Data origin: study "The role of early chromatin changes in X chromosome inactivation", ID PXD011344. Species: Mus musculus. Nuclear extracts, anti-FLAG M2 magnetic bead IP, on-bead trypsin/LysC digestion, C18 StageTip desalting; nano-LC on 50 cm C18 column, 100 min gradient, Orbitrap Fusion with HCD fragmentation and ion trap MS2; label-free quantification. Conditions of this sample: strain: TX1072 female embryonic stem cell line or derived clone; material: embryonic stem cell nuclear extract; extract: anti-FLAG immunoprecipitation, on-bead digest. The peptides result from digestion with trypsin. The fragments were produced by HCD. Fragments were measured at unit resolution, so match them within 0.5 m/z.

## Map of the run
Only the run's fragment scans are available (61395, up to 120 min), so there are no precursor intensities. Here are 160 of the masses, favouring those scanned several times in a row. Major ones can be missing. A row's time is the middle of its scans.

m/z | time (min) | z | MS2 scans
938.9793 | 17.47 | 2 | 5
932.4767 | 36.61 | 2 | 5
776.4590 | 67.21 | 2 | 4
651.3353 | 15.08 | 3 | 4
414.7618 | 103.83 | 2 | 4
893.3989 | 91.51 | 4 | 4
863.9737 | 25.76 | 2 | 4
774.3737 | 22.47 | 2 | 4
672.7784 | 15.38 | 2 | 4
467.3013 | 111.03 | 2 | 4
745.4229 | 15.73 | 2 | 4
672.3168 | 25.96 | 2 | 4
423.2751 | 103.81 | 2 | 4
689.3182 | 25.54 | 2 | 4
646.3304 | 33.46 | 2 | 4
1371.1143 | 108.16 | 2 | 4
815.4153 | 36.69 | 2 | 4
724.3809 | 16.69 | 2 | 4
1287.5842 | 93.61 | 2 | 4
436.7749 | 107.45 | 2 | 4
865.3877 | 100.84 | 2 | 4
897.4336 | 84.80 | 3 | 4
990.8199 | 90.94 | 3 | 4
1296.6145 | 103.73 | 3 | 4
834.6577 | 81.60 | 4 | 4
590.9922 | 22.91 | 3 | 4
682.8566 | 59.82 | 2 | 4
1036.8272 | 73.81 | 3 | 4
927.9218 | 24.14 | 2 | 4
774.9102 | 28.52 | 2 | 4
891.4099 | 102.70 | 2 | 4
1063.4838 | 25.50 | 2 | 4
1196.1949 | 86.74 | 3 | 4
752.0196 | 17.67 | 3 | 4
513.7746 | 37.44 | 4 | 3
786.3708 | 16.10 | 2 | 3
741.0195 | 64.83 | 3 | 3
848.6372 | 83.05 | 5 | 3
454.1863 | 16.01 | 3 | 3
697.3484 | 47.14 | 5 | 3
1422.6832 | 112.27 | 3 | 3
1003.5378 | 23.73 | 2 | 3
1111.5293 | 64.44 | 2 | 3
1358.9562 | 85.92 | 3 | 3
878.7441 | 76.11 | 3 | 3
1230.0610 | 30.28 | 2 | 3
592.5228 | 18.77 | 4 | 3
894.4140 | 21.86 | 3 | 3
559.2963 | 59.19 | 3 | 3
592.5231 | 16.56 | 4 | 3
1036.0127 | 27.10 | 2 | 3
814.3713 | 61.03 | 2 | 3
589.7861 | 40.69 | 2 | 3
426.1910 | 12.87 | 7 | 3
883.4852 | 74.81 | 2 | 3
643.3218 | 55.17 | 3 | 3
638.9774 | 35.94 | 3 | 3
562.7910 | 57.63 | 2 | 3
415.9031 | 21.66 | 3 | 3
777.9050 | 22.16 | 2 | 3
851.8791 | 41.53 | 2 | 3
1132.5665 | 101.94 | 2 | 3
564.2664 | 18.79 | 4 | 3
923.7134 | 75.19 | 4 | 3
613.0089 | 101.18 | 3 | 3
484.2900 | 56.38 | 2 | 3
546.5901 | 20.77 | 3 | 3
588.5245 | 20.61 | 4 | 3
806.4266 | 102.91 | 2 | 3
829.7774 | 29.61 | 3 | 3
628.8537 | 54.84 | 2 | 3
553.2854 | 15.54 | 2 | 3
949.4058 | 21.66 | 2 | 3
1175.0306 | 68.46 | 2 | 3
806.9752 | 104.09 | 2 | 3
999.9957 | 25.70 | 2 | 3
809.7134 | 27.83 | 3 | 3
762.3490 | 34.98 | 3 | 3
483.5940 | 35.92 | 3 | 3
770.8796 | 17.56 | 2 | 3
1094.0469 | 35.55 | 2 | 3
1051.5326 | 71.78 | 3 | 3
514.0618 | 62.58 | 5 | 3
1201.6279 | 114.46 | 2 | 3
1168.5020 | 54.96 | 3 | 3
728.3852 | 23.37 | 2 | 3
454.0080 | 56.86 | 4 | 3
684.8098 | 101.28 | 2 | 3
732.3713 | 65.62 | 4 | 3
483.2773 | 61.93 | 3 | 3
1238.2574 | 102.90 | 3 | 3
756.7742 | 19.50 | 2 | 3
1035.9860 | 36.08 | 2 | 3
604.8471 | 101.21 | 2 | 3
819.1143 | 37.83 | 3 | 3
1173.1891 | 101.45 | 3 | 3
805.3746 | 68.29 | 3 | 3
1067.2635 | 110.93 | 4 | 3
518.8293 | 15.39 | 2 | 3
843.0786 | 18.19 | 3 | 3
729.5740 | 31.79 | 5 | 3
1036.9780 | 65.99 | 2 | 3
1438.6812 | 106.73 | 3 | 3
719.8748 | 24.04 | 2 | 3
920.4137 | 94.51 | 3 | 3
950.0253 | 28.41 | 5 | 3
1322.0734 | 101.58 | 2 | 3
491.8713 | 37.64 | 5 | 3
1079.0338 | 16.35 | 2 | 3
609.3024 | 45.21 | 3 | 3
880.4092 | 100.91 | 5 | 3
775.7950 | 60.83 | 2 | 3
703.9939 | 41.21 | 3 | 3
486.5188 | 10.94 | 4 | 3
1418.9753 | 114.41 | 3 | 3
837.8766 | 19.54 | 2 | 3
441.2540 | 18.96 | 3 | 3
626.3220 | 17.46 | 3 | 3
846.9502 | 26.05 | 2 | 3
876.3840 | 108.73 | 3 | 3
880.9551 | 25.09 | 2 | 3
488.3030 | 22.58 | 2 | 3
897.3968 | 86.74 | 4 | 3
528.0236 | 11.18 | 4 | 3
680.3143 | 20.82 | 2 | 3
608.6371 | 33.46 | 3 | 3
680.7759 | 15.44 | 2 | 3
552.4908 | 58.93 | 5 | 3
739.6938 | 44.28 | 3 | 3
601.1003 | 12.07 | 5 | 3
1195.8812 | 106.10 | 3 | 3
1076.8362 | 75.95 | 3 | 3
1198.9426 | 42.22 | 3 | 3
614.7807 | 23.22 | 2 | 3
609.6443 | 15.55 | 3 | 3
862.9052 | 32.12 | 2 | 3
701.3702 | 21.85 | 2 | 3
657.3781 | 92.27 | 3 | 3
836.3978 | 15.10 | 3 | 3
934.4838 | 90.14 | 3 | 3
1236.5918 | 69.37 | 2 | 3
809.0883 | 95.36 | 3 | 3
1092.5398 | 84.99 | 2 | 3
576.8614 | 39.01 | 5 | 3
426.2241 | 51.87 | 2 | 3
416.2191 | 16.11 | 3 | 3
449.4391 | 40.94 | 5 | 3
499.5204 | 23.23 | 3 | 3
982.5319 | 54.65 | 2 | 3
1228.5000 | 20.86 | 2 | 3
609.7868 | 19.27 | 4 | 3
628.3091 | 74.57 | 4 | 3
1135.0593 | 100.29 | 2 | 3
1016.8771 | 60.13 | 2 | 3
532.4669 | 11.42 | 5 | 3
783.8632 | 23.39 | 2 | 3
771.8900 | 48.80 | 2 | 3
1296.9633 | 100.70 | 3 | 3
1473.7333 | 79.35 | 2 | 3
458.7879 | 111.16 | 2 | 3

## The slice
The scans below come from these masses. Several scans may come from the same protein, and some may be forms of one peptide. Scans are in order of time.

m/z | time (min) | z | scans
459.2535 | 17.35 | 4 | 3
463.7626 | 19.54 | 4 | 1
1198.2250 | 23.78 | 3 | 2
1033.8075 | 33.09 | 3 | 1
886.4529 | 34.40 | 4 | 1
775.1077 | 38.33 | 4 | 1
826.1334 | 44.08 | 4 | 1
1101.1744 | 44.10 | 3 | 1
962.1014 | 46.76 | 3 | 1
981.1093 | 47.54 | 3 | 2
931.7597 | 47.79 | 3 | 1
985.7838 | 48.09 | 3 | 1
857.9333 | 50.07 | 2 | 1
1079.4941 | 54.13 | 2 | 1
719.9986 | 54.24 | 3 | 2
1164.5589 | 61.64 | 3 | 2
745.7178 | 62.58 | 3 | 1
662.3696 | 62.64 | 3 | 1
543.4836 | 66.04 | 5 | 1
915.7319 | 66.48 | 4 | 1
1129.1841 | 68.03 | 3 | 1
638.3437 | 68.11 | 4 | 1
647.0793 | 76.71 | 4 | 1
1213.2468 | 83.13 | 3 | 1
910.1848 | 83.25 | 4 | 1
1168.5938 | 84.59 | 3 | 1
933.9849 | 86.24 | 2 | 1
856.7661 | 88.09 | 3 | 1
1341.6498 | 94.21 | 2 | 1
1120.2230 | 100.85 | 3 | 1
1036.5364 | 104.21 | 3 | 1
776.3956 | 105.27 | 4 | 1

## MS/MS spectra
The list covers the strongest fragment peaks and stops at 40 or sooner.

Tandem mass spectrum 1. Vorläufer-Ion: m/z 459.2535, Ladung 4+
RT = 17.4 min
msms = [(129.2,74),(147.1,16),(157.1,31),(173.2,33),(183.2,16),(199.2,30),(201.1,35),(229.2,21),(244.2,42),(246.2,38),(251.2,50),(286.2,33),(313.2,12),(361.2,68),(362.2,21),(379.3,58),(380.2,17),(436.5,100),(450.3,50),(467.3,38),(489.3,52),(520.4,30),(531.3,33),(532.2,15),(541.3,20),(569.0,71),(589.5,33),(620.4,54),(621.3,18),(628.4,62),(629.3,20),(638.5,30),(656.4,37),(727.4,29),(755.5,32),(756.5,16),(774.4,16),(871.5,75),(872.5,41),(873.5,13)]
Peaks accounted for: -
Sequence: unidentified

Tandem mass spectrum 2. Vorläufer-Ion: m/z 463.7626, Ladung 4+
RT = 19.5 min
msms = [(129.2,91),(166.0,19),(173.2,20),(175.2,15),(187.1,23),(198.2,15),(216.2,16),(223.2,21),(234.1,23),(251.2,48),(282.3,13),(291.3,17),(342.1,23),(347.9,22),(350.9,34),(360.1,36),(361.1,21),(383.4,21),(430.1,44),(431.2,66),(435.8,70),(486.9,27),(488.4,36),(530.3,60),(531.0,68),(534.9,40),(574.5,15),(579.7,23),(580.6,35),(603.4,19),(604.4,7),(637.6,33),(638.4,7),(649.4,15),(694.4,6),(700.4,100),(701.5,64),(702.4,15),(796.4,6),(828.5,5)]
Peaks accounted for: 175.2 [y1] | 223.2 [a2] | 251.2 [b2] | 347.9 [b6++] | 350.9 [y6++] | 486.9 [y9++] | 488.4 [y4] | 530.3 [y10++] | 534.9 [y15+++] | 579.7 [y11++] | 603.4 [y5] | 604.4 [y5 isotope] | 637.6 [y12++] | 694.4 [b6] | 700.4 [y6] | 828.5 [y7]
Sequence: LHSLKDVSGSKPDLSLR
Reliability: 99%
Source protein: Glutaminyl-peptide cyclotransferase (Qpct, Q9CYK2)

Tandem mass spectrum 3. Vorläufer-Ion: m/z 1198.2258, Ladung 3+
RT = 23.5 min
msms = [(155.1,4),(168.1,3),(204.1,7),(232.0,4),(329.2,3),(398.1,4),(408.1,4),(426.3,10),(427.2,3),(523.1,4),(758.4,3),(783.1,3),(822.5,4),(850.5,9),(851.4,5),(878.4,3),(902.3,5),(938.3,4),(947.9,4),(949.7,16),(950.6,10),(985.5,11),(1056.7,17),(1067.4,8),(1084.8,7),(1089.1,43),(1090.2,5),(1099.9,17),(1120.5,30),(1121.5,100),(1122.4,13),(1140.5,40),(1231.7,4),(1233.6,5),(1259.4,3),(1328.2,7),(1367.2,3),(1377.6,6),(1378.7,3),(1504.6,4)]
Peaks accounted for: 204.1 [a3] | 232.0 [b3] | 329.2 [b4] | 426.3 [b5] | 427.2 [b5 isotope] | 523.1 [b6] | 822.5 [y7] | 938.3 [b11] | 949.7 [y19++] | 1084.8 [y23++] | 1099.9 [b26-NH3++] | 1120.5 [y24++] | 1233.6 [b29-H2O++] | 1377.6 [y14] | 1378.7 [y14 isotope]
Sequence: SSGPPPPSGSSGSEAAAGAAAPASQHPATGTGAVQTEAM(ox)K selected as M+1
Reliability: 50%
Other possibilities: SSGPPPPSGSSGSEAAAGAAAPASQ(deam)HPATGTGAVQTEAM(ox)K [20%]; another sequence or form [30%]
Deamidation and a 13C precursor both add about 1 Da.
Source protein: Caprin-1 (Caprin1, Q60865), if the peptide is right

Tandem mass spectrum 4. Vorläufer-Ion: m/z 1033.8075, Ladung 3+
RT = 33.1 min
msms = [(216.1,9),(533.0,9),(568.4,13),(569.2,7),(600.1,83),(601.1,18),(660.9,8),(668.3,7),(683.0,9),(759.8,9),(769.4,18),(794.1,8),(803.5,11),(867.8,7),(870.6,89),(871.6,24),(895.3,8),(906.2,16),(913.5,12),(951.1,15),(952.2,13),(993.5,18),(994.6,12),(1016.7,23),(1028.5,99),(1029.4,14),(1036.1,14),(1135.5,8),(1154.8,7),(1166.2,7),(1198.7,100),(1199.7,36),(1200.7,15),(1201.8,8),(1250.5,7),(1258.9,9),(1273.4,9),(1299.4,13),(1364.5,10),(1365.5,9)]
Peaks accounted for: 216.1 [b2] | 533.0 [y10++] | 568.4 [y11++] | 668.3 [y6] | 683.0 [y13++] | 759.8 [b15-H2O++ or b15-NH3++] | 769.4 [y7] | 895.3 [y25+++] | 906.2 [y8] | 993.5 [y9] | 994.6 [y9 isotope] | 1135.5 [y11] | 1166.2 [b23++] | 1250.5 [y12] | 1364.5 [y13] | 1365.5 [y13 isotope]
Sequence: SQGGSSPLSRENSTFSINDAASHTSTMSSR
Reliability: 90%
Source protein: Signal-induced proliferation-associated 1-like protein 1 (Sipa1l1, Q8C0T5)

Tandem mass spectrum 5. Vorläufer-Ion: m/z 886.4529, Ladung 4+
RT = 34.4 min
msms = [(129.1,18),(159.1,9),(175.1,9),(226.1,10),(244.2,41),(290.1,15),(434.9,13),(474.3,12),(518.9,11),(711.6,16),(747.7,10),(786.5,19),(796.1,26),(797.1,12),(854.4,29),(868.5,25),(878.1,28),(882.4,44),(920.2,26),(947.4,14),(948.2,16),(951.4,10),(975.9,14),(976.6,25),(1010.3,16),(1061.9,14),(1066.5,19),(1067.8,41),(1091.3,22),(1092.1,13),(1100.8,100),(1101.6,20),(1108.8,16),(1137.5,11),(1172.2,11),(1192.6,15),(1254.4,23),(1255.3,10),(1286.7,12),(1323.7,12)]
Peaks accounted for: 129.1 [y1-H2O] | 226.1 [y2-H2O] | 244.2 [y2] | 474.3 [b9++] | 518.9 [y10++] | 747.7 [b15++] | 786.5 [y8] | 947.4 [b9 or y18++] | 975.9 [y19++] | 1067.8 [b32+++] | 1100.8 [b33+++] | 1108.8 [b22++] | 1137.5 [b23++] | 1192.6 [a12] | 1254.4 [b25++] | 1323.7 [a13]
Sequence: FRSQNGSLGSSVMAAVGPPRSEGPHHITSTPGVPK
Reliability: 90%
Source protein: Signal-induced proliferation-associated 1-like protein 1 (Sipa1l1, Q8C0T5)

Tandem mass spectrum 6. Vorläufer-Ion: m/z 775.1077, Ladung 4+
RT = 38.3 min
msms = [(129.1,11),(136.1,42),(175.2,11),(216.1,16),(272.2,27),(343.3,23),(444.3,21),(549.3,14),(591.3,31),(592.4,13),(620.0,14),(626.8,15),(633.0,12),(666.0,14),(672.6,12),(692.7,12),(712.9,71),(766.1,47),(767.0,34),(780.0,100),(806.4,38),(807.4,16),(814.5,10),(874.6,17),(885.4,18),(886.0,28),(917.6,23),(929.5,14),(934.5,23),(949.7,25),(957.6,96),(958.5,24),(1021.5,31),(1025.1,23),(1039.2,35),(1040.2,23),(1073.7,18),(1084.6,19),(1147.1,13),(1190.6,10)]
Peaks accounted for: 129.1 [a1] | 136.1 [imm(Y)] | 175.2 [y1] | 272.2 [y2] | 343.3 [y3] | 444.3 [y4] | 549.3 [b5] | 591.3 [y5] | 592.4 [y5 isotope] | 620.0 [b17+++ or b11-H2O++] | 672.6 [b12++] | 780.0 [b14++] | 806.4 [y7] | 807.4 [y7 isotope] | 885.4 [b16++] | 934.5 [y8] | 957.6 [b18++] | 1021.5 [y9] | 1039.2 [b19++]
Sequence: RGGYDGYRPSFSNTPNSGYSQSQFTAPR
Reliability: 99%
Source protein: Caprin-1 (Caprin1, Q60865)

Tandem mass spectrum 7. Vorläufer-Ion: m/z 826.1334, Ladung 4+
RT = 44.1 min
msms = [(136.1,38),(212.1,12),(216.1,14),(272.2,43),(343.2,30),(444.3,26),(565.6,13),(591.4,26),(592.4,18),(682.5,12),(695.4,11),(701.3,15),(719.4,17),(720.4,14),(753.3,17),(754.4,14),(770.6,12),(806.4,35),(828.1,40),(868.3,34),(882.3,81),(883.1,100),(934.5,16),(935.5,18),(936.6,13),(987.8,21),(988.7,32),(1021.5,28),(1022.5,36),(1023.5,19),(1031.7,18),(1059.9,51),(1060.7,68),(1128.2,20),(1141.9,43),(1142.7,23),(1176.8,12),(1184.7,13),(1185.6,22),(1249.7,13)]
Compared with scan 6, the neutral mass is about 204.10 Da heavier. Recurring here: that scan's y2, y3, y4, y5, y7, y8 and y9. Shifted by that mass, divided by the ion's charge: that scan's b5 to 753.3 (b7 here), b14++ to 882.3 (b16++ here), b18++ to 1059.9 (b20++ here).
Peaks accounted for: 136.1 [imm(Y)] | 272.2 [y2] | 343.2 [y3] | 444.3 [y4] | 565.6 [b10++] | 591.4 [y5] | 719.4 [y6] | 753.3 [b7] | 770.6 [y14++] | 806.4 [y7] | 882.3 [b16++] | 934.5 [y8] | 1021.5 [y9] | 1059.9 [b20++] | 1184.7 [b22++]
Sequence: GFRGGYDGYRPSFSNTPNSGYSQSQFTAPR
Reliability: 90%
Source protein: Caprin-1 (Caprin1, Q60865)

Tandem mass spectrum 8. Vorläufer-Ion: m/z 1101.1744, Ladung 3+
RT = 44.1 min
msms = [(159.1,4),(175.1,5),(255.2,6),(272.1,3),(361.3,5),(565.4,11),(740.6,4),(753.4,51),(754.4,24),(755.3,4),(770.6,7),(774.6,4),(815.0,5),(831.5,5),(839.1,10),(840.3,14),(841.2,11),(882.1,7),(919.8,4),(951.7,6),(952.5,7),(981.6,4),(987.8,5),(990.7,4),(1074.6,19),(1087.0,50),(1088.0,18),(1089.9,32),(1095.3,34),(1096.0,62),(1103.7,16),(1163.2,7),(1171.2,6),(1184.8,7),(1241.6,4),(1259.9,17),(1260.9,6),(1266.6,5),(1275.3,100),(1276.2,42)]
The same neutral mass as scan 7, at another charge and at about the same time. Recurring here: that scan's b7, b10++, b16++, y2 and y14++.
Peaks accounted for: 175.1 [y1] | 255.2 [y2-NH3] | 272.1 [y2] | 361.3 [b3] | 565.4 [b10++] | 753.4 [b7] | 754.4 [b7 isotope] | 770.6 [y14++] | 774.6 [b14++] | 882.1 [b16++] | 987.8 [b18++] | 1087.0 [y20++] | 1095.3 [precursor-H2O+++] | 1241.6 [y11] | 1275.3 [y23++]
Sequence: GFRGGYDGYRPSFSNTPNSGYSQSQFTAPR
Reliability: 90%
Source protein: Caprin-1 (Caprin1, Q60865)

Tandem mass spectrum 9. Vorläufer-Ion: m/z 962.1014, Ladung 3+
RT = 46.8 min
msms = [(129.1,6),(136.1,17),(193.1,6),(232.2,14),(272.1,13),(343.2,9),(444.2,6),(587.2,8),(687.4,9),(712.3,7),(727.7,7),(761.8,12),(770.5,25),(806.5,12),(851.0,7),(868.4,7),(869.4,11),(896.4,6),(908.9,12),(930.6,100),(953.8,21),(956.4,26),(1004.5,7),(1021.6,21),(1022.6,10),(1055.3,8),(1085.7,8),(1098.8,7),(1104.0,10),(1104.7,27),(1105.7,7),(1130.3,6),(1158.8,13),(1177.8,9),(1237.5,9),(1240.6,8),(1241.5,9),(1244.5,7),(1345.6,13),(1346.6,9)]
Compared with scan 6, the neutral mass is about 213.12 Da lighter. Shared peaks include that scan's y2, y3, y4, y7 and y9. Shifted by that mass, divided by the ion's charge: that scan's b18++ to 851.0 (b16++ here).
Peaks accounted for: 136.1 [imm(Y)] | 193.1 [a2] | 272.1 [y2] | 343.2 [y3] | 444.2 [y4] | 712.3 [b6] | 761.8 [y14-NH3++ or y14-H2O++] | 770.5 [y14++] | 806.5 [y7] | 851.0 [b16++] | 868.4 [a8] | 896.4 [b8] | 956.4 [precursor-H2O+++] | 1004.5 [y9-NH3] | 1021.6 [y9] | 1022.6 [y9 isotope] | 1237.5 [y22-H2O++] | 1241.5 [y11] | 1244.5 [b11] | 1345.6 [b12] | 1346.6 [b12 isotope]
Sequence: GYDGYRPSFSNTPNSGYSQSQFTAPR
Reliability: 90%
Source protein: Caprin-1 (Caprin1, Q60865)

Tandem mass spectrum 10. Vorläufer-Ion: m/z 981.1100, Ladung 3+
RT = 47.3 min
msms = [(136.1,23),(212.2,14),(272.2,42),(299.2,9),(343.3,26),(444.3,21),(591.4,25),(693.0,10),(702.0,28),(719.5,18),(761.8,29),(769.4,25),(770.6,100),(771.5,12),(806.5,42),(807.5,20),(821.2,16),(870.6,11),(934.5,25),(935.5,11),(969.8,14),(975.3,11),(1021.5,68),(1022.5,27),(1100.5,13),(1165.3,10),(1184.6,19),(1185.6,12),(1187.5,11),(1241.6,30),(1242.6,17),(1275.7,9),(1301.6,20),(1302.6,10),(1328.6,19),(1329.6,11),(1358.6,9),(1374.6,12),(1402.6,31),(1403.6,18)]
Relative to scan 9, the neutral mass is about 57.03 Da heavier. Shared peaks include scan 9's y2, y3, y4, y7, y9, y11 and y14++. Moved by the same mass: scan 9's b6 to 769.4 (b7 here), b11 to 1301.6 (b12 here), b12 to 1402.6 (b13 here).
Peaks accounted for: 136.1 [imm(Y)] | 272.2 [y2] | 343.3 [y3] | 444.3 [y4] | 591.4 [y5] | 693.0 [b13-H2O++] | 702.0 [b13++] | 719.5 [y6] | 769.4 [b7] | 770.6 [y14++] | 806.5 [y7] | 821.2 [y15++] | 870.6 [b17-H2O++] | 934.5 [y8] | 935.5 [y8 isotope] | 975.3 [precursor-H2O+++] | 1021.5 [y9] | 1022.5 [y9 isotope] | 1100.5 [b10] | 1165.3 [y21++] | 1184.6 [y10] | 1185.6 [y10 isotope] | 1187.5 [b11] | 1241.6 [y11] | 1242.6 [y11 isotope] | 1301.6 [b12] | 1302.6 [b12 isotope] | 1328.6 [y12] | 1329.6 [y12 isotope] | 1402.6 [b13] | 1403.6 [b13 isotope]
Sequence: GGYDGYRPSFSNTPNSGYSQSQFTAPR
Reliability: 99%
Source protein: Caprin-1 (Caprin1, Q60865)

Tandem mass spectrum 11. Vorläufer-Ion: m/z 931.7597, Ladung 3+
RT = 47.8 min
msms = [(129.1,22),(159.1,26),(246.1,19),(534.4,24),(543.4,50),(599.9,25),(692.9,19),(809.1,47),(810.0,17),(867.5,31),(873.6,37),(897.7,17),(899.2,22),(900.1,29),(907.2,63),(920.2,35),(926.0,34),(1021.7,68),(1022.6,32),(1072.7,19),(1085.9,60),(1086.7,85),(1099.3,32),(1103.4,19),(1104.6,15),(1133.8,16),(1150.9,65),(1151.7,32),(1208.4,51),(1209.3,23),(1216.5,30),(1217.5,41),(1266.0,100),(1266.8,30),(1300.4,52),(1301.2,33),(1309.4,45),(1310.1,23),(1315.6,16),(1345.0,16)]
Peaks accounted for: 159.1 [y2-H2O] | 246.1 [y3-H2O] | 599.9 [b11-H2O++] | 809.1 [b14++] | 907.2 [b16++] | 926.0 [precursor-H2O+++] | 1021.7 [b18++] | 1085.9 [b19++] | 1103.4 [b10] | 1104.6 [b10 isotope] | 1150.9 [b20++] | 1208.4 [b21++] | 1216.5 [b11] | 1266.0 [b22++] | 1309.4 [b23++] | 1315.6 [y12-H2O] | 1345.0 [b24++]
Sequence: MSDPERGQTTLPFRPVTQEEDDSAS
Reliability: 90%
Source protein: Structural maintenance of chromosomes protein 6 (Smc6, Q924W5)

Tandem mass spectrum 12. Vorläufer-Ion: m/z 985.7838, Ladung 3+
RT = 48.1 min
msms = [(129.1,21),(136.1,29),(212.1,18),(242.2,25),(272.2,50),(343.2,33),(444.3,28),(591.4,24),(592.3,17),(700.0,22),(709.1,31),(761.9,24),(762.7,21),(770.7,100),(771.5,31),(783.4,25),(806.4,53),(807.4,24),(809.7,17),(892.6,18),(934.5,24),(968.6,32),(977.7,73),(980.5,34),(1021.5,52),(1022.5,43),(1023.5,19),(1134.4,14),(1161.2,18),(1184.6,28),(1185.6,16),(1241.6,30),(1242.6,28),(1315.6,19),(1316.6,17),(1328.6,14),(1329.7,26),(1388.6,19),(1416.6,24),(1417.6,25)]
Relative to scan 10, the neutral mass is about 14.02 Da heavier. Shared peaks include that scan's y5, y7, y8, y9, y10, y11, y12 and y14++. Shifted by that mass, divided by the ion's charge: scan 10's b7 to 783.4, b12 to 1315.6, b13 to 1416.6, b13++ to 709.1.
Peaks accounted for: 136.1 [imm(Y)] | 272.2 [y2] | 343.2 [y3] | 444.3 [y4] | 591.4 [y5] | 700.0 [b13-H2O++] | 709.1 [b13++] | 770.7 [y14++] | 783.4 [b7] | 806.4 [y7] | 807.4 [y7 isotope] | 934.5 [y8] | 1021.5 [y9] | 1184.6 [y10] | 1185.6 [y10 isotope] | 1241.6 [y11] | 1242.6 [y11 isotope] | 1315.6 [b12] | 1316.6 [b12 isotope] | 1328.6 [y12] | 1416.6 [b13] | 1417.6 [b13 isotope]
Sequence: GGYDGYR(me)PSFSNTPNSGYSQSQFTAPR
Reliability: 70%
Other possibilities: GGYD(me)GYRPSFSNTPNSGYSQSQFTAPR [5%]; another sequence or form [25%]
Too few site-determining ions to place the modification firmly.
Source protein: Caprin-1 (Caprin1, Q60865), if the peptide is right

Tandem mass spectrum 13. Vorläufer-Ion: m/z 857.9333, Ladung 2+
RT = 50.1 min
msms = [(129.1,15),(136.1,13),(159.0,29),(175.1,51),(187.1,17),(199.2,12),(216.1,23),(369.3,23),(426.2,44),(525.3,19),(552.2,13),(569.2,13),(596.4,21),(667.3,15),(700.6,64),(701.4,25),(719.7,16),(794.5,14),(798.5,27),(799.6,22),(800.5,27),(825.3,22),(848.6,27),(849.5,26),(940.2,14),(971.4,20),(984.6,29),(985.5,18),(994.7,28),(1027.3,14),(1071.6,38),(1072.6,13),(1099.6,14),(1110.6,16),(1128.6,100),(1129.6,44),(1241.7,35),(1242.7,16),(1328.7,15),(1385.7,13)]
Peaks accounted for: 175.1 [y1] | 199.2 [b2-NH3] | 216.1 [b2] | 369.3 [y3] | 426.2 [y4] | 525.3 [y5] | 569.2 [b6-H2O] | 596.4 [y6] | 667.3 [y7] | 798.5 [y8] | 984.6 [y10] | 985.5 [y10 isotope] | 1071.6 [y11] | 1072.6 [y11 isotope] | 1110.6 [y12-H2O] | 1128.6 [y12] | 1129.6 [y12 isotope] | 1241.7 [y13] | 1242.7 [y13 isotope] | 1328.7 [y14] | 1385.7 [y15]
Sequence: SQNGSLGSSVMAAVGPPR
Reliability: 99%
Source protein: Signal-induced proliferation-associated 1-like protein 1 (Sipa1l1, Q8C0T5)

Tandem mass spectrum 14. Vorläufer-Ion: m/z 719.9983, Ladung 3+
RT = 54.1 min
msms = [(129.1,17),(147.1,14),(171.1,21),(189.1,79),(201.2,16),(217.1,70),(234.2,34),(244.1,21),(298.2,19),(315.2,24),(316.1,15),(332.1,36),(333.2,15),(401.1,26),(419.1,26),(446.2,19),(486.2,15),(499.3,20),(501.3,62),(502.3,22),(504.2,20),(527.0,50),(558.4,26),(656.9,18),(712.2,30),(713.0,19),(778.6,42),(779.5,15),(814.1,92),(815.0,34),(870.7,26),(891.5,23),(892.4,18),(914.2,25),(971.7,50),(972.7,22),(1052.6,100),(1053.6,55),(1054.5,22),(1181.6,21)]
Peaks accounted for: 129.1 [y1-H2O] | 147.1 [y1] | 189.1 [a2] | 217.1 [b2] | 234.2 [y2] | 332.1 [b3] | 333.2 [y3] | 401.1 [b4-H2O] | 419.1 [b4] | 501.3 [y5] | 502.3 [y5 isotope] | 504.2 [a5] | 527.0 [y10++] | 656.9 [y12++] | 778.6 [y14++] | 814.1 [y15++] | 870.7 [y16++] | 914.2 [y17++] | 971.7 [y18++] | 1052.6 [y10] | 1053.6 [y10 isotope] | 1181.6 [y11]
Sequence: SEDSLADQMEPTCHLPAVSK
Reliability: 99%
Source protein: Signal-induced proliferation-associated 1-like protein 1 (Sipa1l1, Q8C0T5)

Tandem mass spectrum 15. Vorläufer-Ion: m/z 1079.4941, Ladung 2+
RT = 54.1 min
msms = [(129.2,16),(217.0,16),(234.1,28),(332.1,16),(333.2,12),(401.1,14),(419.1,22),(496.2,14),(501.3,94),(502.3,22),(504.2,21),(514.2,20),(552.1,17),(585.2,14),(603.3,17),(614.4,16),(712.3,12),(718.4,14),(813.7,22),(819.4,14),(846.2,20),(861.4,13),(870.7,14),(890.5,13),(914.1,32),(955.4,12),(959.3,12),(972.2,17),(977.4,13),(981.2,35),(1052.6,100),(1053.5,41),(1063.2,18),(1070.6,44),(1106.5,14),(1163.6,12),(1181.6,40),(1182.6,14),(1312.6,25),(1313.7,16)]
The same neutral mass as scan 14, in a different charge state and at about the same time. The peaks in common include scan 14's b4, y2, y3, y5, y10, y11, y16++ and y17++.
Peaks accounted for: 129.2 [y1-H2O] | 217.0 [b2] | 234.1 [y2] | 332.1 [b3] | 333.2 [y3] | 401.1 [b4-H2O] | 419.1 [b4] | 501.3 [y5] | 502.3 [y5 isotope] | 504.2 [a5] | 514.2 [b5-H2O] | 585.2 [b6-H2O] | 603.3 [b6] | 614.4 [y6] | 718.4 [b7] | 861.4 [y16-H2O++] | 870.7 [y16++] | 914.1 [y17++] | 955.4 [y9] | 959.3 [b9-H2O] | 977.4 [b9] | 1052.6 [y10] | 1053.5 [y10 isotope] | 1070.6 [precursor-H2O++] | 1106.5 [b10] | 1163.6 [y11-H2O] | 1181.6 [y11] | 1182.6 [y11 isotope] | 1312.6 [y12] | 1313.7 [y12 isotope]
Sequence: SEDSLADQMEPTCHLPAVSK
Reliability: 99%
Source protein: Signal-induced proliferation-associated 1-like protein 1 (Sipa1l1, Q8C0T5)

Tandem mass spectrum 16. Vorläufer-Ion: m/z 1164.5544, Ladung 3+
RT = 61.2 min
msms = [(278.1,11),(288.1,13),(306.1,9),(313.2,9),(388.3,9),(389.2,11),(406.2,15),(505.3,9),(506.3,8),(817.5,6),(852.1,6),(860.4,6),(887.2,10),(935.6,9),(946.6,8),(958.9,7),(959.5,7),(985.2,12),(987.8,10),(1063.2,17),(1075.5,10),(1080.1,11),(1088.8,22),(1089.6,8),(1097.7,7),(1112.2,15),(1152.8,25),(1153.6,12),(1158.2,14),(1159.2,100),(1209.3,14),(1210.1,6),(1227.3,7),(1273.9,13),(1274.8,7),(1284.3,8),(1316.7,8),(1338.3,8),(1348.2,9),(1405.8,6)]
Peaks accounted for: 278.1 [y2] | 288.1 [b3-H2O] | 306.1 [b3] | 388.3 [y3-H2O] | 389.2 [y3-NH3] | 406.2 [y3] | 505.3 [y4] | 817.5 [y7] | 860.4 [y15++] | 887.2 [b17++ or y16-H2O++] | 946.6 [y8] | 958.9 [b27+++] | 987.8 [b19++] | 1075.5 [y9] | 1080.1 [y20++] | 1088.8 [b21++] | 1112.2 [y30+++] | 1152.8 [b22++] | 1158.2 [y21++] | 1209.3 [b23++] | 1273.9 [b24++] | 1316.7 [y11] | 1338.3 [b25++] | 1348.2 [y24++] | 1405.8 [y25++]
Sequence: ASFFAASDENHRPLSAASNSDQLEEQALVQMK
Reliability: 90%
Source protein: Signal-induced proliferation-associated 1-like protein 1 (Sipa1l1, Q8C0T5)

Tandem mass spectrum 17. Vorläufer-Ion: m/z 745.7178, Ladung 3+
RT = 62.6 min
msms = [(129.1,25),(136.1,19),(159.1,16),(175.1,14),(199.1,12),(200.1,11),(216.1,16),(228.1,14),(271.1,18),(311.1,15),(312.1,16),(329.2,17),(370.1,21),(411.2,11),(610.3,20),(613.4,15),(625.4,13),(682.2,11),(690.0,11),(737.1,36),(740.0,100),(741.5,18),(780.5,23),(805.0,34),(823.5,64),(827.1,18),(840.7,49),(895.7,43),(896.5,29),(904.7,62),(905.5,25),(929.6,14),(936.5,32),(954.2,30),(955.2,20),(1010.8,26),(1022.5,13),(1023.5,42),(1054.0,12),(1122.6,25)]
Peaks accounted for: 136.1 [imm(Y)] | 175.1 [y1] | 199.1 [b2-NH3] | 216.1 [b2] | 311.1 [b3-H2O] | 312.1 [b3-NH3] | 329.2 [b3] | 411.2 [b4-NH3] | 610.3 [y5] | 625.4 [y11++] | 690.0 [y12++] | 740.0 [precursor-H2O+++] | 780.5 [y7] | 805.0 [y14++] | 840.7 [y15++] | 904.7 [y16++] | 954.2 [y17++] | 1010.8 [y18++] | 1022.5 [y9] | 1054.0 [y19++]
Sequence: QSLVQATEENLNKAVNYASR
Reliability: 99%
Source protein: Inter alpha-trypsin inhibitor, heavy chain 4 (Itih4, A6X935)

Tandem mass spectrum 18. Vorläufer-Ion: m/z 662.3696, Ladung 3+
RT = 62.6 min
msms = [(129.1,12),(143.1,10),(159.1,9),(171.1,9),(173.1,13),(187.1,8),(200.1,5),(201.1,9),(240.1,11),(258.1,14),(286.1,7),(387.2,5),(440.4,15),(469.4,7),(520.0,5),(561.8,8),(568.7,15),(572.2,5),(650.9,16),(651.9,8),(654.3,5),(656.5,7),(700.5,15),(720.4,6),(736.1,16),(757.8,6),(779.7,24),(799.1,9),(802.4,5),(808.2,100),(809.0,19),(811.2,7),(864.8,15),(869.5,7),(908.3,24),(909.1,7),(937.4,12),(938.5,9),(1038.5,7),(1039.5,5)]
Peaks accounted for: 143.1 [a2] | 171.1 [b2] | 240.1 [b3-H2O] | 258.1 [b3] | 520.0 [y15+++] | 650.9 [y12++] | 656.5 [precursor-H2O+++] | 700.5 [y13++] | 736.1 [y14++] | 779.7 [y15++] | 808.2 [y16++] | 864.8 [y17++] | 869.5 [b10-NH3] | 908.3 [y18++]
Sequence: GLSLGSAVNSPVLFSPAGRR
Reliability: 90%
Source protein: Nuclear pore complex protein Nup133 (Nup133, Q8R0G9)

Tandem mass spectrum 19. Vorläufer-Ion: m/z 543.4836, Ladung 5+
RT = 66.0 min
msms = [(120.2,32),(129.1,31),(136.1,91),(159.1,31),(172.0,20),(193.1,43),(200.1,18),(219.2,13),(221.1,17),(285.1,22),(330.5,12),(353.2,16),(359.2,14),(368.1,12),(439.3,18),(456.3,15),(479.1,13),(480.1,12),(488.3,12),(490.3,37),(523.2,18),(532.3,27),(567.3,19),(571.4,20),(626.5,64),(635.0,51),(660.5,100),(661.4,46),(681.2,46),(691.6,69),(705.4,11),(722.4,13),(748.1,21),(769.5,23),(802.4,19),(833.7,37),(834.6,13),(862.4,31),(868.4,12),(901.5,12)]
Peaks accounted for: 120.2 [imm(F)] | 129.1 [y1-H2O] | 136.1 [imm(Y)] | 439.3 [b3] | 567.3 [b4] | 635.0 [y10++] | 660.5 [y5] | 661.4 [y5 isotope] | 681.2 [b5] | 691.6 [y11++] | 748.1 [y12++] | 833.7 [y14++] | 862.4 [y21+++] | 868.4 [b7-NH3]
Sequence: KYFQNFGYGNIIQDDHIPFLRK
Reliability: 90%
Source protein: Glutaminyl-peptide cyclotransferase (Qpct, Q9CYK2)

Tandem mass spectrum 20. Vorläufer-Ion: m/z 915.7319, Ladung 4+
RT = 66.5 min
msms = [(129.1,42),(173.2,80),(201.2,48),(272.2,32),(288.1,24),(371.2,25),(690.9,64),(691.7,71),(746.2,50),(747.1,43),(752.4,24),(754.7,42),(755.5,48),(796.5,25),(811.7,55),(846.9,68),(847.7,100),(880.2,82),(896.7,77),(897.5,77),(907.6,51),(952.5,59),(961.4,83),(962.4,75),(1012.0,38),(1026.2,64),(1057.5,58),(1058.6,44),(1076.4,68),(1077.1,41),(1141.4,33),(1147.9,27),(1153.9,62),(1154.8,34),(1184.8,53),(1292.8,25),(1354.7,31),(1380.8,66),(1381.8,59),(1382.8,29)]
Peaks accounted for: 129.1 [y1-H2O] | 173.2 [a2] | 201.2 [b2] | 288.1 [b3] | 371.2 [y3-NH3] | 796.5 [b16-H2O++] | 847.7 [y15++] | 952.5 [b9] | 961.4 [y17++] | 1026.2 [y18++] | 1057.5 [y9] | 1058.6 [y9 isotope] | 1077.1 [y19++] | 1141.4 [y20++] | 1184.8 [y21++] | 1292.8 [b13] | 1354.7 [y25++] | 1380.8 [y12] | 1381.8 [y12 isotope]
Sequence: SISYSSQKAPSGVSETEEVALQ(deam)PLLTPKDEVQLK
Reliability: 35%
Other possibilities: SISYSSQKAPSGVSETEEVALQPLLTPKDEVQLK selected as M+1 [30%]; SISYSSQKAPSGVSETEEVALQPLLTPKDEVQ(deam)LK [15%]; another sequence or form [20%]
Source protein: Palmitoyltransferase ZDHHC5 (Zdhhc5, Q8VDZ4), if the peptide is right

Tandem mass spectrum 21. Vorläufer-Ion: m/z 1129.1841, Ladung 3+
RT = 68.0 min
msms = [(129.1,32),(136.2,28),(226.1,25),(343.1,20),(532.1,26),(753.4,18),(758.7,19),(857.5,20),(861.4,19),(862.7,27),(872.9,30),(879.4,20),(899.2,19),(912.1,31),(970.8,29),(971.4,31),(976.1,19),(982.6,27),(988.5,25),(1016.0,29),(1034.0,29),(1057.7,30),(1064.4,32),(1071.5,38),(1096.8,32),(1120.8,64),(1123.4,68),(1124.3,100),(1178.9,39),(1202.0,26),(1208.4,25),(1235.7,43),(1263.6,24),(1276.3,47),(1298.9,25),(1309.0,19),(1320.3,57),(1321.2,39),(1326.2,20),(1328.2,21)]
Peaks accounted for: 129.1 [y1-H2O] | 532.1 [b4] | 861.4 [y8 or b16++] | 912.1 [y18++] | 976.1 [b19++] | 1034.0 [y20++] | 1071.5 [y31+++] | 1120.8 [y22++] | 1123.4 [precursor-H2O+++] | 1178.9 [y23++] | 1320.3 [y26++]
Sequence: (ac)-MDKDSQGLLDSSLMASGTASRSEDEESLAGQK
Reliability: 90%
Source protein: Microspherule protein 1 (Mcrs1, Q99L90)

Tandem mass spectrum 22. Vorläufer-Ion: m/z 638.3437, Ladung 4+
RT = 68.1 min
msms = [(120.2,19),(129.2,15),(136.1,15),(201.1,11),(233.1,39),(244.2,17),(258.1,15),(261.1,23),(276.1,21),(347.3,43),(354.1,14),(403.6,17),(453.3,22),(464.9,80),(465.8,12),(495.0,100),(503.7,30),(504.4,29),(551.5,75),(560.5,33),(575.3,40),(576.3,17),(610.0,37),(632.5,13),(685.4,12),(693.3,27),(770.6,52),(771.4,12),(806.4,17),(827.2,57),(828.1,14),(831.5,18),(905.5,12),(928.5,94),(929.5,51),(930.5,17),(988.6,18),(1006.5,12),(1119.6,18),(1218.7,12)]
Peaks accounted for: 120.2 [imm(F)] | 129.2 [a1 or y1-H2O] | 233.1 [b4++] | 244.2 [y2] | 276.1 [b2-H2O] | 347.3 [b6++] | 453.3 [b8++] | 464.9 [y9++] | 503.7 [b9++] | 560.5 [b10++] | 575.3 [y5] | 576.3 [y5 isotope] | 610.0 [b11++] | 685.4 [y6-H2O] | 693.3 [b6] | 806.4 [b7] | 831.5 [y8] | 905.5 [b8] | 928.5 [y9] | 988.6 [b18++ or b9-H2O] | 1006.5 [b9] | 1119.6 [b10] | 1218.7 [b11]
Sequence: RHIGNDIVTIVFQEPGAQPFSPK
Reliability: 99%
Source protein: Signal-induced proliferation-associated 1-like protein 1 (Sipa1l1, Q8C0T5)

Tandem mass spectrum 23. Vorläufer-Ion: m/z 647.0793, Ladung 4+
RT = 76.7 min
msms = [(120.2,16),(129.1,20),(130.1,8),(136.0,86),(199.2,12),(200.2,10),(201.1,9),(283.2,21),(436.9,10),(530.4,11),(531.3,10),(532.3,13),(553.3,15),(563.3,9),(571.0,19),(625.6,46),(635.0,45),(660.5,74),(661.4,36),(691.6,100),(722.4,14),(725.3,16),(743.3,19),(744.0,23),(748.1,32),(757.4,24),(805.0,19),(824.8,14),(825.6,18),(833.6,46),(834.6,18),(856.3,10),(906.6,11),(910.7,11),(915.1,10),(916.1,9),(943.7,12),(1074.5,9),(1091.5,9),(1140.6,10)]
Against scan 19, the neutral mass is about 128.09 Da lighter. Shared peaks include that scan's y5, y10++, y11++, y12++ and y14++. Shifted by that mass: that scan's b5 to 553.3 (b4 here).
Peaks accounted for: 120.2 [imm(F)] | 129.1 [y1-H2O] | 136.0 [imm(Y)] | 283.2 [a2] | 553.3 [b4] | 563.3 [y4] | 571.0 [y9++] | 635.0 [y10++] | 660.5 [y5] | 661.4 [y5 isotope] | 691.6 [y11++] | 748.1 [y12++] | 757.4 [b6] | 805.0 [y13++] | 833.6 [y14++] | 910.7 [y7] | 915.1 [y15++] | 943.7 [y16++] | 1074.5 [b9-NH3 or y18++] | 1091.5 [b9] | 1140.6 [y9]
Sequence: YFQNFGYGNIIQDDHIPFLRK
Reliability: 99%
Source protein: Glutaminyl-peptide cyclotransferase (Qpct, Q9CYK2)

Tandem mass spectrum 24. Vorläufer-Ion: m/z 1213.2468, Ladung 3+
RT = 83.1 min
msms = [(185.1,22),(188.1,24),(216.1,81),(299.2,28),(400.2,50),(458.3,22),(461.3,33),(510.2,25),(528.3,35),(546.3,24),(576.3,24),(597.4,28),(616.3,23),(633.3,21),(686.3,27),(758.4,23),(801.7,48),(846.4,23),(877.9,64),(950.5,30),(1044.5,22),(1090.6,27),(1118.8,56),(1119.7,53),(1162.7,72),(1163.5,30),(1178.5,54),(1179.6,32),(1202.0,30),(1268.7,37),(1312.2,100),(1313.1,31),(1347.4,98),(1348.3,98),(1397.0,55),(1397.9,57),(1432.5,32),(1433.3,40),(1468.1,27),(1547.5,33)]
Peaks accounted for: 188.1 [a2] | 216.1 [b2] | 299.2 [b3-H2O] | 400.2 [b4-H2O] | 458.3 [b5-NH3] | 461.3 [y4] | 528.3 [b6-H2O] | 546.3 [b6] | 576.3 [y5] | 616.3 [b7-NH3] | 633.3 [b7] | 686.3 [b8-H2O] | 758.4 [b9-NH3] | 846.4 [b10] | 950.5 [y9] | 1118.8 [y22++] | 1178.5 [y11] | 1179.6 [y11 isotope] | 1347.4 [y27++] | 1397.0 [y28++] | 1432.5 [y29++] | 1468.1 [y30++]
Sequence: NTTTGASAAAVASLVSGPLSHSASFSSPMGSTEDLNSK
Reliability: 90%
Source protein: Signal-induced proliferation-associated 1-like protein 1 (Sipa1l1, Q8C0T5)

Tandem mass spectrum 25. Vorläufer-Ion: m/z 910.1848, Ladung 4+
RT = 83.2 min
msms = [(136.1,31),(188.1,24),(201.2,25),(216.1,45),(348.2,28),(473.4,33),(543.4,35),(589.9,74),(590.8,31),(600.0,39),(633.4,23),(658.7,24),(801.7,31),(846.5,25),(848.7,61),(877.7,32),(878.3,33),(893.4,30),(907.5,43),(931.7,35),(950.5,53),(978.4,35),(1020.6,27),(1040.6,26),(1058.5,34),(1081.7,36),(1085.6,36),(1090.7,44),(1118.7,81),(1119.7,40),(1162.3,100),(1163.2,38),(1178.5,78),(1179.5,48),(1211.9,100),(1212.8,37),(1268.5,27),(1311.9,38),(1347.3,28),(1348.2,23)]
The same neutral mass as scan 24, in a different charge state and at about the same time. Shared peaks include scan 24's b2, b10, y9, y11, y22++ and y27++.
Peaks accounted for: 188.1 [a2] | 216.1 [b2] | 348.2 [y3] | 589.9 [y11++] | 633.4 [b7 or y12++] | 658.7 [b15++] | 846.5 [b10] | 893.4 [y8] | 931.7 [y28+++] | 950.5 [y9] | 1081.7 [y10] | 1085.6 [b13-H2O] | 1118.7 [y22++] | 1162.3 [y23++] | 1178.5 [y11] | 1179.5 [y11 isotope] | 1211.9 [y24++] | 1268.5 [y25++] | 1311.9 [y26++] | 1347.3 [y27++]
Sequence: NTTTGASAAAVASLVSGPLSHSASFSSPMGSTEDLNSK
Reliability: 90%
Source protein: Signal-induced proliferation-associated 1-like protein 1 (Sipa1l1, Q8C0T5)

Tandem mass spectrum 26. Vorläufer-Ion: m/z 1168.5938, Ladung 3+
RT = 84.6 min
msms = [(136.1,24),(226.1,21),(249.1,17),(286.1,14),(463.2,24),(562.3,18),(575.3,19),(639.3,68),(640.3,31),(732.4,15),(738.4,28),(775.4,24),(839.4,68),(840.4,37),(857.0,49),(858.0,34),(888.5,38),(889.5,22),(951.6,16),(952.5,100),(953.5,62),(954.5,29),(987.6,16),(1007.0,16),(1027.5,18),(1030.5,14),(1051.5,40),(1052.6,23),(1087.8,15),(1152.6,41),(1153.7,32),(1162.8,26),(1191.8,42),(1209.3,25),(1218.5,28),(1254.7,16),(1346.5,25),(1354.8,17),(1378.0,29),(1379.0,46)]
Peaks accounted for: 136.1 [imm(Y)] | 249.1 [a2] | 463.2 [b4] | 562.3 [b5] | 639.3 [y5] | 640.3 [y5 isotope] | 732.4 [b7-H2O] | 738.4 [y6] | 839.4 [y7] | 840.4 [y7 isotope] | 952.5 [y8] | 953.5 [y8 isotope] | 1051.5 [y9] | 1052.6 [y9 isotope] | 1152.6 [y10] | 1153.7 [y10 isotope] | 1162.8 [precursor-H2O+++] | 1218.5 [b22-H2O++ or b22-NH3++] | 1354.8 [y12] | 1378.0 [y24++]
Sequence: LYGEVTSPLYPKPYPSDLETTTVITVPM(ox)GYR
Reliability: 90%
Source protein: Complement C1r-A subcomponent (C1ra, Q8CG16) (or a close relative)

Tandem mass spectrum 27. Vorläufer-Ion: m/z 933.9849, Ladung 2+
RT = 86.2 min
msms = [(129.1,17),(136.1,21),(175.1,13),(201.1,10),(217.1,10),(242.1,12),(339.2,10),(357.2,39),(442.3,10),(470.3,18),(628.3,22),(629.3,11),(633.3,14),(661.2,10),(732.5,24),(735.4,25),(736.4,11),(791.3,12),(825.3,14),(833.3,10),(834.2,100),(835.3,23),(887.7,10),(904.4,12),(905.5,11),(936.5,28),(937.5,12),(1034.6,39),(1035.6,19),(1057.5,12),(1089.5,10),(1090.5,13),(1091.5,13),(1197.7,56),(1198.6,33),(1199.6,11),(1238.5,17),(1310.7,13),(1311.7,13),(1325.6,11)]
Peaks accounted for: 136.1 [imm(Y)] | 175.1 [y1] | 201.1 [b2] | 442.3 [b5] | 735.4 [y7] | 736.4 [y7 isotope] | 833.3 [b8] | 834.2 [y16++] | 1034.6 [y10] | 1035.6 [y10 isotope] | 1197.7 [y11] | 1198.6 [y11 isotope] | 1310.7 [y12]
Sequence: LSPGSDIYVTVSSMALAR
Reliability: 90%
Source protein: Signal-induced proliferation-associated 1-like protein 1 (Sipa1l1, Q8C0T5)

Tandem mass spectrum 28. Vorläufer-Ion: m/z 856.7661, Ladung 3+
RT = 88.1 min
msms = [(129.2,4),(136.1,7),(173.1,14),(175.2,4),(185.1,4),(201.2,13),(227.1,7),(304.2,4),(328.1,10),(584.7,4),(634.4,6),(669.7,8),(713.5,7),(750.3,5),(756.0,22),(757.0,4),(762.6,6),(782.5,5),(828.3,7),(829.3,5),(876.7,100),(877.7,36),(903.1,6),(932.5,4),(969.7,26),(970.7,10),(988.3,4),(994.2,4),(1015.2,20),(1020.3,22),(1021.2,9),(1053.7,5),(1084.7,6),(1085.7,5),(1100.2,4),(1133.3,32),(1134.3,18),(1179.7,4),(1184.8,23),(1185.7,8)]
Peaks accounted for: 173.1 [a2] | 175.2 [y1] | 201.2 [b2] | 304.2 [b3] | 584.7 [y16+++] | 669.7 [y13++] | 713.5 [y7] | 756.0 [y20+++] | 762.6 [y14++] | 876.7 [y16++] | 969.7 [y17++] | 1020.3 [y18++] | 1053.7 [y10] | 1084.7 [y19++] | 1133.3 [y20++] | 1184.8 [y21++]
Sequence: SLCPETWPMWAGRPQDGVAVLVR
Reliability: 99%
Source protein: Unconventional myosin-Ic (Myo1c, Q9WTI7)

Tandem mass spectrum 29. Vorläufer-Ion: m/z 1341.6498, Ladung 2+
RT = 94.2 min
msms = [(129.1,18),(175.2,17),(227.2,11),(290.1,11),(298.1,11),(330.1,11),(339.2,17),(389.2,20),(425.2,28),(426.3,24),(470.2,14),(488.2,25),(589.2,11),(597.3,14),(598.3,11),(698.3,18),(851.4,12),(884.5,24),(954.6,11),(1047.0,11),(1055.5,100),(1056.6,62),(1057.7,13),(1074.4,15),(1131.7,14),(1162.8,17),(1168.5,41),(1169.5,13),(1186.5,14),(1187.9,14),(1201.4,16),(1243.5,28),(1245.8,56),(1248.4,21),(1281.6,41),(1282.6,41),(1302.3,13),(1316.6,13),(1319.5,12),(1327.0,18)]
Peaks accounted for: 175.2 [y1] | 339.2 [b4-H2O] | 425.2 [y3] | 470.2 [b5-H2O] | 488.2 [b5] | 597.3 [y5] | 698.3 [y6] | 884.5 [y7 or b9-NH3] | 1055.5 [y9] | 1056.6 [y9 isotope] | 1131.7 [b11] | 1168.5 [y10] | 1169.5 [y10 isotope] | 1281.6 [y11] | 1282.6 [y11 isotope]
Sequence: VVSAMVNSLDDNGVLIGNWTGDYSR
Reliability: 99%
Source protein: Protein-glutamine gamma-glutamyltransferase K (Tgm1, Q9JLF6)

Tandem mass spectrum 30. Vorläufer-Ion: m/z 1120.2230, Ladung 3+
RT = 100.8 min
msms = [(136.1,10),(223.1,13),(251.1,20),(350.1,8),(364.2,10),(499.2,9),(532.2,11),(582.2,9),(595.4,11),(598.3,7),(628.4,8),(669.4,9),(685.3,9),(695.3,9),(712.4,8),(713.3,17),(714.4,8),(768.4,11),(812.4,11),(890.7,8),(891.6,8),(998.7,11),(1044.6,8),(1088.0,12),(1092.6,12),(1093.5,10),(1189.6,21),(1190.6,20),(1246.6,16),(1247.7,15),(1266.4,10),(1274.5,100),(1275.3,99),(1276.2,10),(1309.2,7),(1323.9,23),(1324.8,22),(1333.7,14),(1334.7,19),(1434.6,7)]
Peaks accounted for: 136.1 [imm(Y)] | 223.1 [a2] | 251.1 [b2] | 364.2 [b3] | 532.2 [b5-H2O] | 582.2 [y5-NH3] | 595.4 [y11++] | 598.3 [b11++] | 685.3 [a6] | 695.3 [b6-H2O or y6-NH3] | 712.4 [y6] | 713.3 [b6] | 714.4 [b6 isotope] | 812.4 [b7] | 890.7 [y17++] | 1092.6 [y10] | 1093.5 [y10 isotope] | 1189.6 [y11] | 1190.6 [y11 isotope] | 1246.6 [y12] | 1247.7 [y12 isotope] | 1274.5 [y25++] | 1323.9 [y26++] | 1333.7 [y13]
Sequence: SYIEGYVPSQADVAVFEAVSGPPPADLCHALR
Reliability: 90%
Source protein: Elongation factor 1-beta (Eef1b, O70251)

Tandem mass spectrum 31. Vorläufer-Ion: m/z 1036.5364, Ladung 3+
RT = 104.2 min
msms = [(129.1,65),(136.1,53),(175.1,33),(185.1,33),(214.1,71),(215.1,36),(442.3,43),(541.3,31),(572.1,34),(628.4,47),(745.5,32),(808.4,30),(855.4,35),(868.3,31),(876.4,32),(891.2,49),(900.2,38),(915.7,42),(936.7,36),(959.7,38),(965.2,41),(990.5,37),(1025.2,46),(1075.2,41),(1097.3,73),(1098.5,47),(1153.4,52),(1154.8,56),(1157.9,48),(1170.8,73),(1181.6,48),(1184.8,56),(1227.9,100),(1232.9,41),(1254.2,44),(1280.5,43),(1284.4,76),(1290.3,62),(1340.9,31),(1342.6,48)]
Peaks accounted for: 129.1 [y1-H2O] | 214.1 [b2] | 541.3 [b5] | 745.5 [y7] | 1097.3 [y20++] | 1170.8 [y21++] | 1227.9 [y22++] | 1284.4 [y23++] | 1340.9 [y24++]
Sequence: VNVDIINFGEEEVNTEKLTAFVNTLNGK
Reliability: 90%
Source protein: 26S proteasome non-ATPase regulatory subunit 4 (Psmd4, O35226)

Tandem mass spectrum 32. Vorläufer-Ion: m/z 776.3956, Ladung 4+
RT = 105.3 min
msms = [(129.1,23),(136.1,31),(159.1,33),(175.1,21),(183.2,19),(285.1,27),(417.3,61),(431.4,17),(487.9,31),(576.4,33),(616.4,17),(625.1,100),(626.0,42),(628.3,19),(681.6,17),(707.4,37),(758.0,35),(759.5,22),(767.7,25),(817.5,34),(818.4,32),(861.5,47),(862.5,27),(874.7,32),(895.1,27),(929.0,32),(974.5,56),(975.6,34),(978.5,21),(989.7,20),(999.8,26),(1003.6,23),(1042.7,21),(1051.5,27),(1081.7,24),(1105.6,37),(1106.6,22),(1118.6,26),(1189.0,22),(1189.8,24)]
Peaks accounted for: 129.1 [a1 or y1-H2O] | 159.1 [imm(W)] | 285.1 [b2] | 431.4 [b8++] | 487.9 [b9++] | 616.4 [y6] | 707.4 [b6] | 817.5 [y8] | 861.5 [b8] | 862.5 [b8 isotope] | 974.5 [b9] | 975.6 [b9 isotope] | 999.8 [y19++] | 1003.6 [y9] | 1105.6 [b10] | 1106.6 [b10 isotope] | 1118.6 [y10]
Sequence: RQPIPDPGLMPLPDAASDLDWSNLVDAAK
Reliability: 90%
Source protein: Signal-induced proliferation-associated 1-like protein 1 (Sipa1l1, Q8C0T5)

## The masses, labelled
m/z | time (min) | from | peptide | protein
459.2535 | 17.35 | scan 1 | unassigned | -
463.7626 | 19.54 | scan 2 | LHSLKDVSGSKPDLSLR | Qpct
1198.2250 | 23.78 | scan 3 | SSGPPPPSGSSGSEAAAGAAAPASQHPATGTGAVQTEAM(ox)K selected as M+1 (uncertain) | Caprin1, if the peptide is right
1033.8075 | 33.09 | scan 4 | SQGGSSPLSRENSTFSINDAASHTSTMSSR | Sipa1l1
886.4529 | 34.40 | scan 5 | FRSQNGSLGSSVMAAVGPPRSEGPHHITSTPGVPK | Sipa1l1
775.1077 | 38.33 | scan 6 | RGGYDGYRPSFSNTPNSGYSQSQFTAPR | Caprin1
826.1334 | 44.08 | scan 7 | GFRGGYDGYRPSFSNTPNSGYSQSQFTAPR | Caprin1
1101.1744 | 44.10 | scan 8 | GFRGGYDGYRPSFSNTPNSGYSQSQFTAPR | Caprin1
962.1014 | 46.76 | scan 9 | GYDGYRPSFSNTPNSGYSQSQFTAPR | Caprin1
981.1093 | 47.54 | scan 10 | GGYDGYRPSFSNTPNSGYSQSQFTAPR | Caprin1
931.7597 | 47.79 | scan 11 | MSDPERGQTTLPFRPVTQEEDDSAS | Smc6
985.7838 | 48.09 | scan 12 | GGYDGYR(me)PSFSNTPNSGYSQSQFTAPR (uncertain) | Caprin1, if the peptide is right
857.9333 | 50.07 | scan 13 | SQNGSLGSSVMAAVGPPR | Sipa1l1
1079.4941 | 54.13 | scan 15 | SEDSLADQMEPTCHLPAVSK | Sipa1l1
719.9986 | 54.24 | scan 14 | SEDSLADQMEPTCHLPAVSK | Sipa1l1
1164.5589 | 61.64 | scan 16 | ASFFAASDENHRPLSAASNSDQLEEQALVQMK | Sipa1l1
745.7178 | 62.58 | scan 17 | QSLVQATEENLNKAVNYASR | Itih4
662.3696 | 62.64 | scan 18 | GLSLGSAVNSPVLFSPAGRR | Nup133
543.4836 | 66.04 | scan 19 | KYFQNFGYGNIIQDDHIPFLRK | Qpct
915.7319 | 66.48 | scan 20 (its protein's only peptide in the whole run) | SISYSSQKAPSGVSETEEVALQ(deam)PLLTPKDEVQLK (only a guess) | Zdhhc5, if the peptide is right (rests on one peptide)
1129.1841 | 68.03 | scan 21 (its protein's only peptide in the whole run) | (ac)-MDKDSQGLLDSSLMASGTASRSEDEESLAGQK | Mcrs1 (rests on one peptide)
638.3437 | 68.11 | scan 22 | RHIGNDIVTIVFQEPGAQPFSPK | Sipa1l1
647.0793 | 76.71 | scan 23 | YFQNFGYGNIIQDDHIPFLRK | Qpct
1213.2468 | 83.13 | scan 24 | NTTTGASAAAVASLVSGPLSHSASFSSPMGSTEDLNSK | Sipa1l1
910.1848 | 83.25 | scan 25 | NTTTGASAAAVASLVSGPLSHSASFSSPMGSTEDLNSK | Sipa1l1
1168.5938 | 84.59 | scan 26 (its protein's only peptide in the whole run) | LYGEVTSPLYPKPYPSDLETTTVITVPM(ox)GYR | C1ra (or a close relative) (rests on one peptide)
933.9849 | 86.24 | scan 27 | LSPGSDIYVTVSSMALAR | Sipa1l1
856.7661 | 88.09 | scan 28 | SLCPETWPMWAGRPQDGVAVLVR | Myo1c
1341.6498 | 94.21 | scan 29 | VVSAMVNSLDDNGVLIGNWTGDYSR | Tgm1
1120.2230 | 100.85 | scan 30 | SYIEGYVPSQADVAVFEAVSGPPPADLCHALR | Eef1b
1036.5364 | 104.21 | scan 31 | VNVDIINFGEEEVNTEKLTAFVNTLNGK | Psmd4
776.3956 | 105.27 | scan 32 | RQPIPDPGLMPLPDAASDLDWSNLVDAAK | Sipa1l1

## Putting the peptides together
- Scans 2, 19 and 23: 3 peptides of Glutaminyl-peptide cyclotransferase (Qpct, Q9CYK2). These scans cover residues 179-195 and 293-314 of its 362 residues.
- Scans 4, 5, 13, 14, 15, 16, 22, 24, 25, 27 and 32: 9 peptides of Signal-induced proliferation-associated 1-like protein 1 (Sipa1l1, Q8C0T5). These scans cover residues 39-73, 358-395, 704-726, 1126-1143, 1207-1226, 1379-1408, 1638-1666 and 1673-1704 of its 1782 residues.
- Scans 6, 7, 8, 9 and 10: 4 peptides of Caprin-1 (Caprin1, Q60865). These scans cover residues 629-658 of its 707 residues. Scans 3 and 12 may belong here too.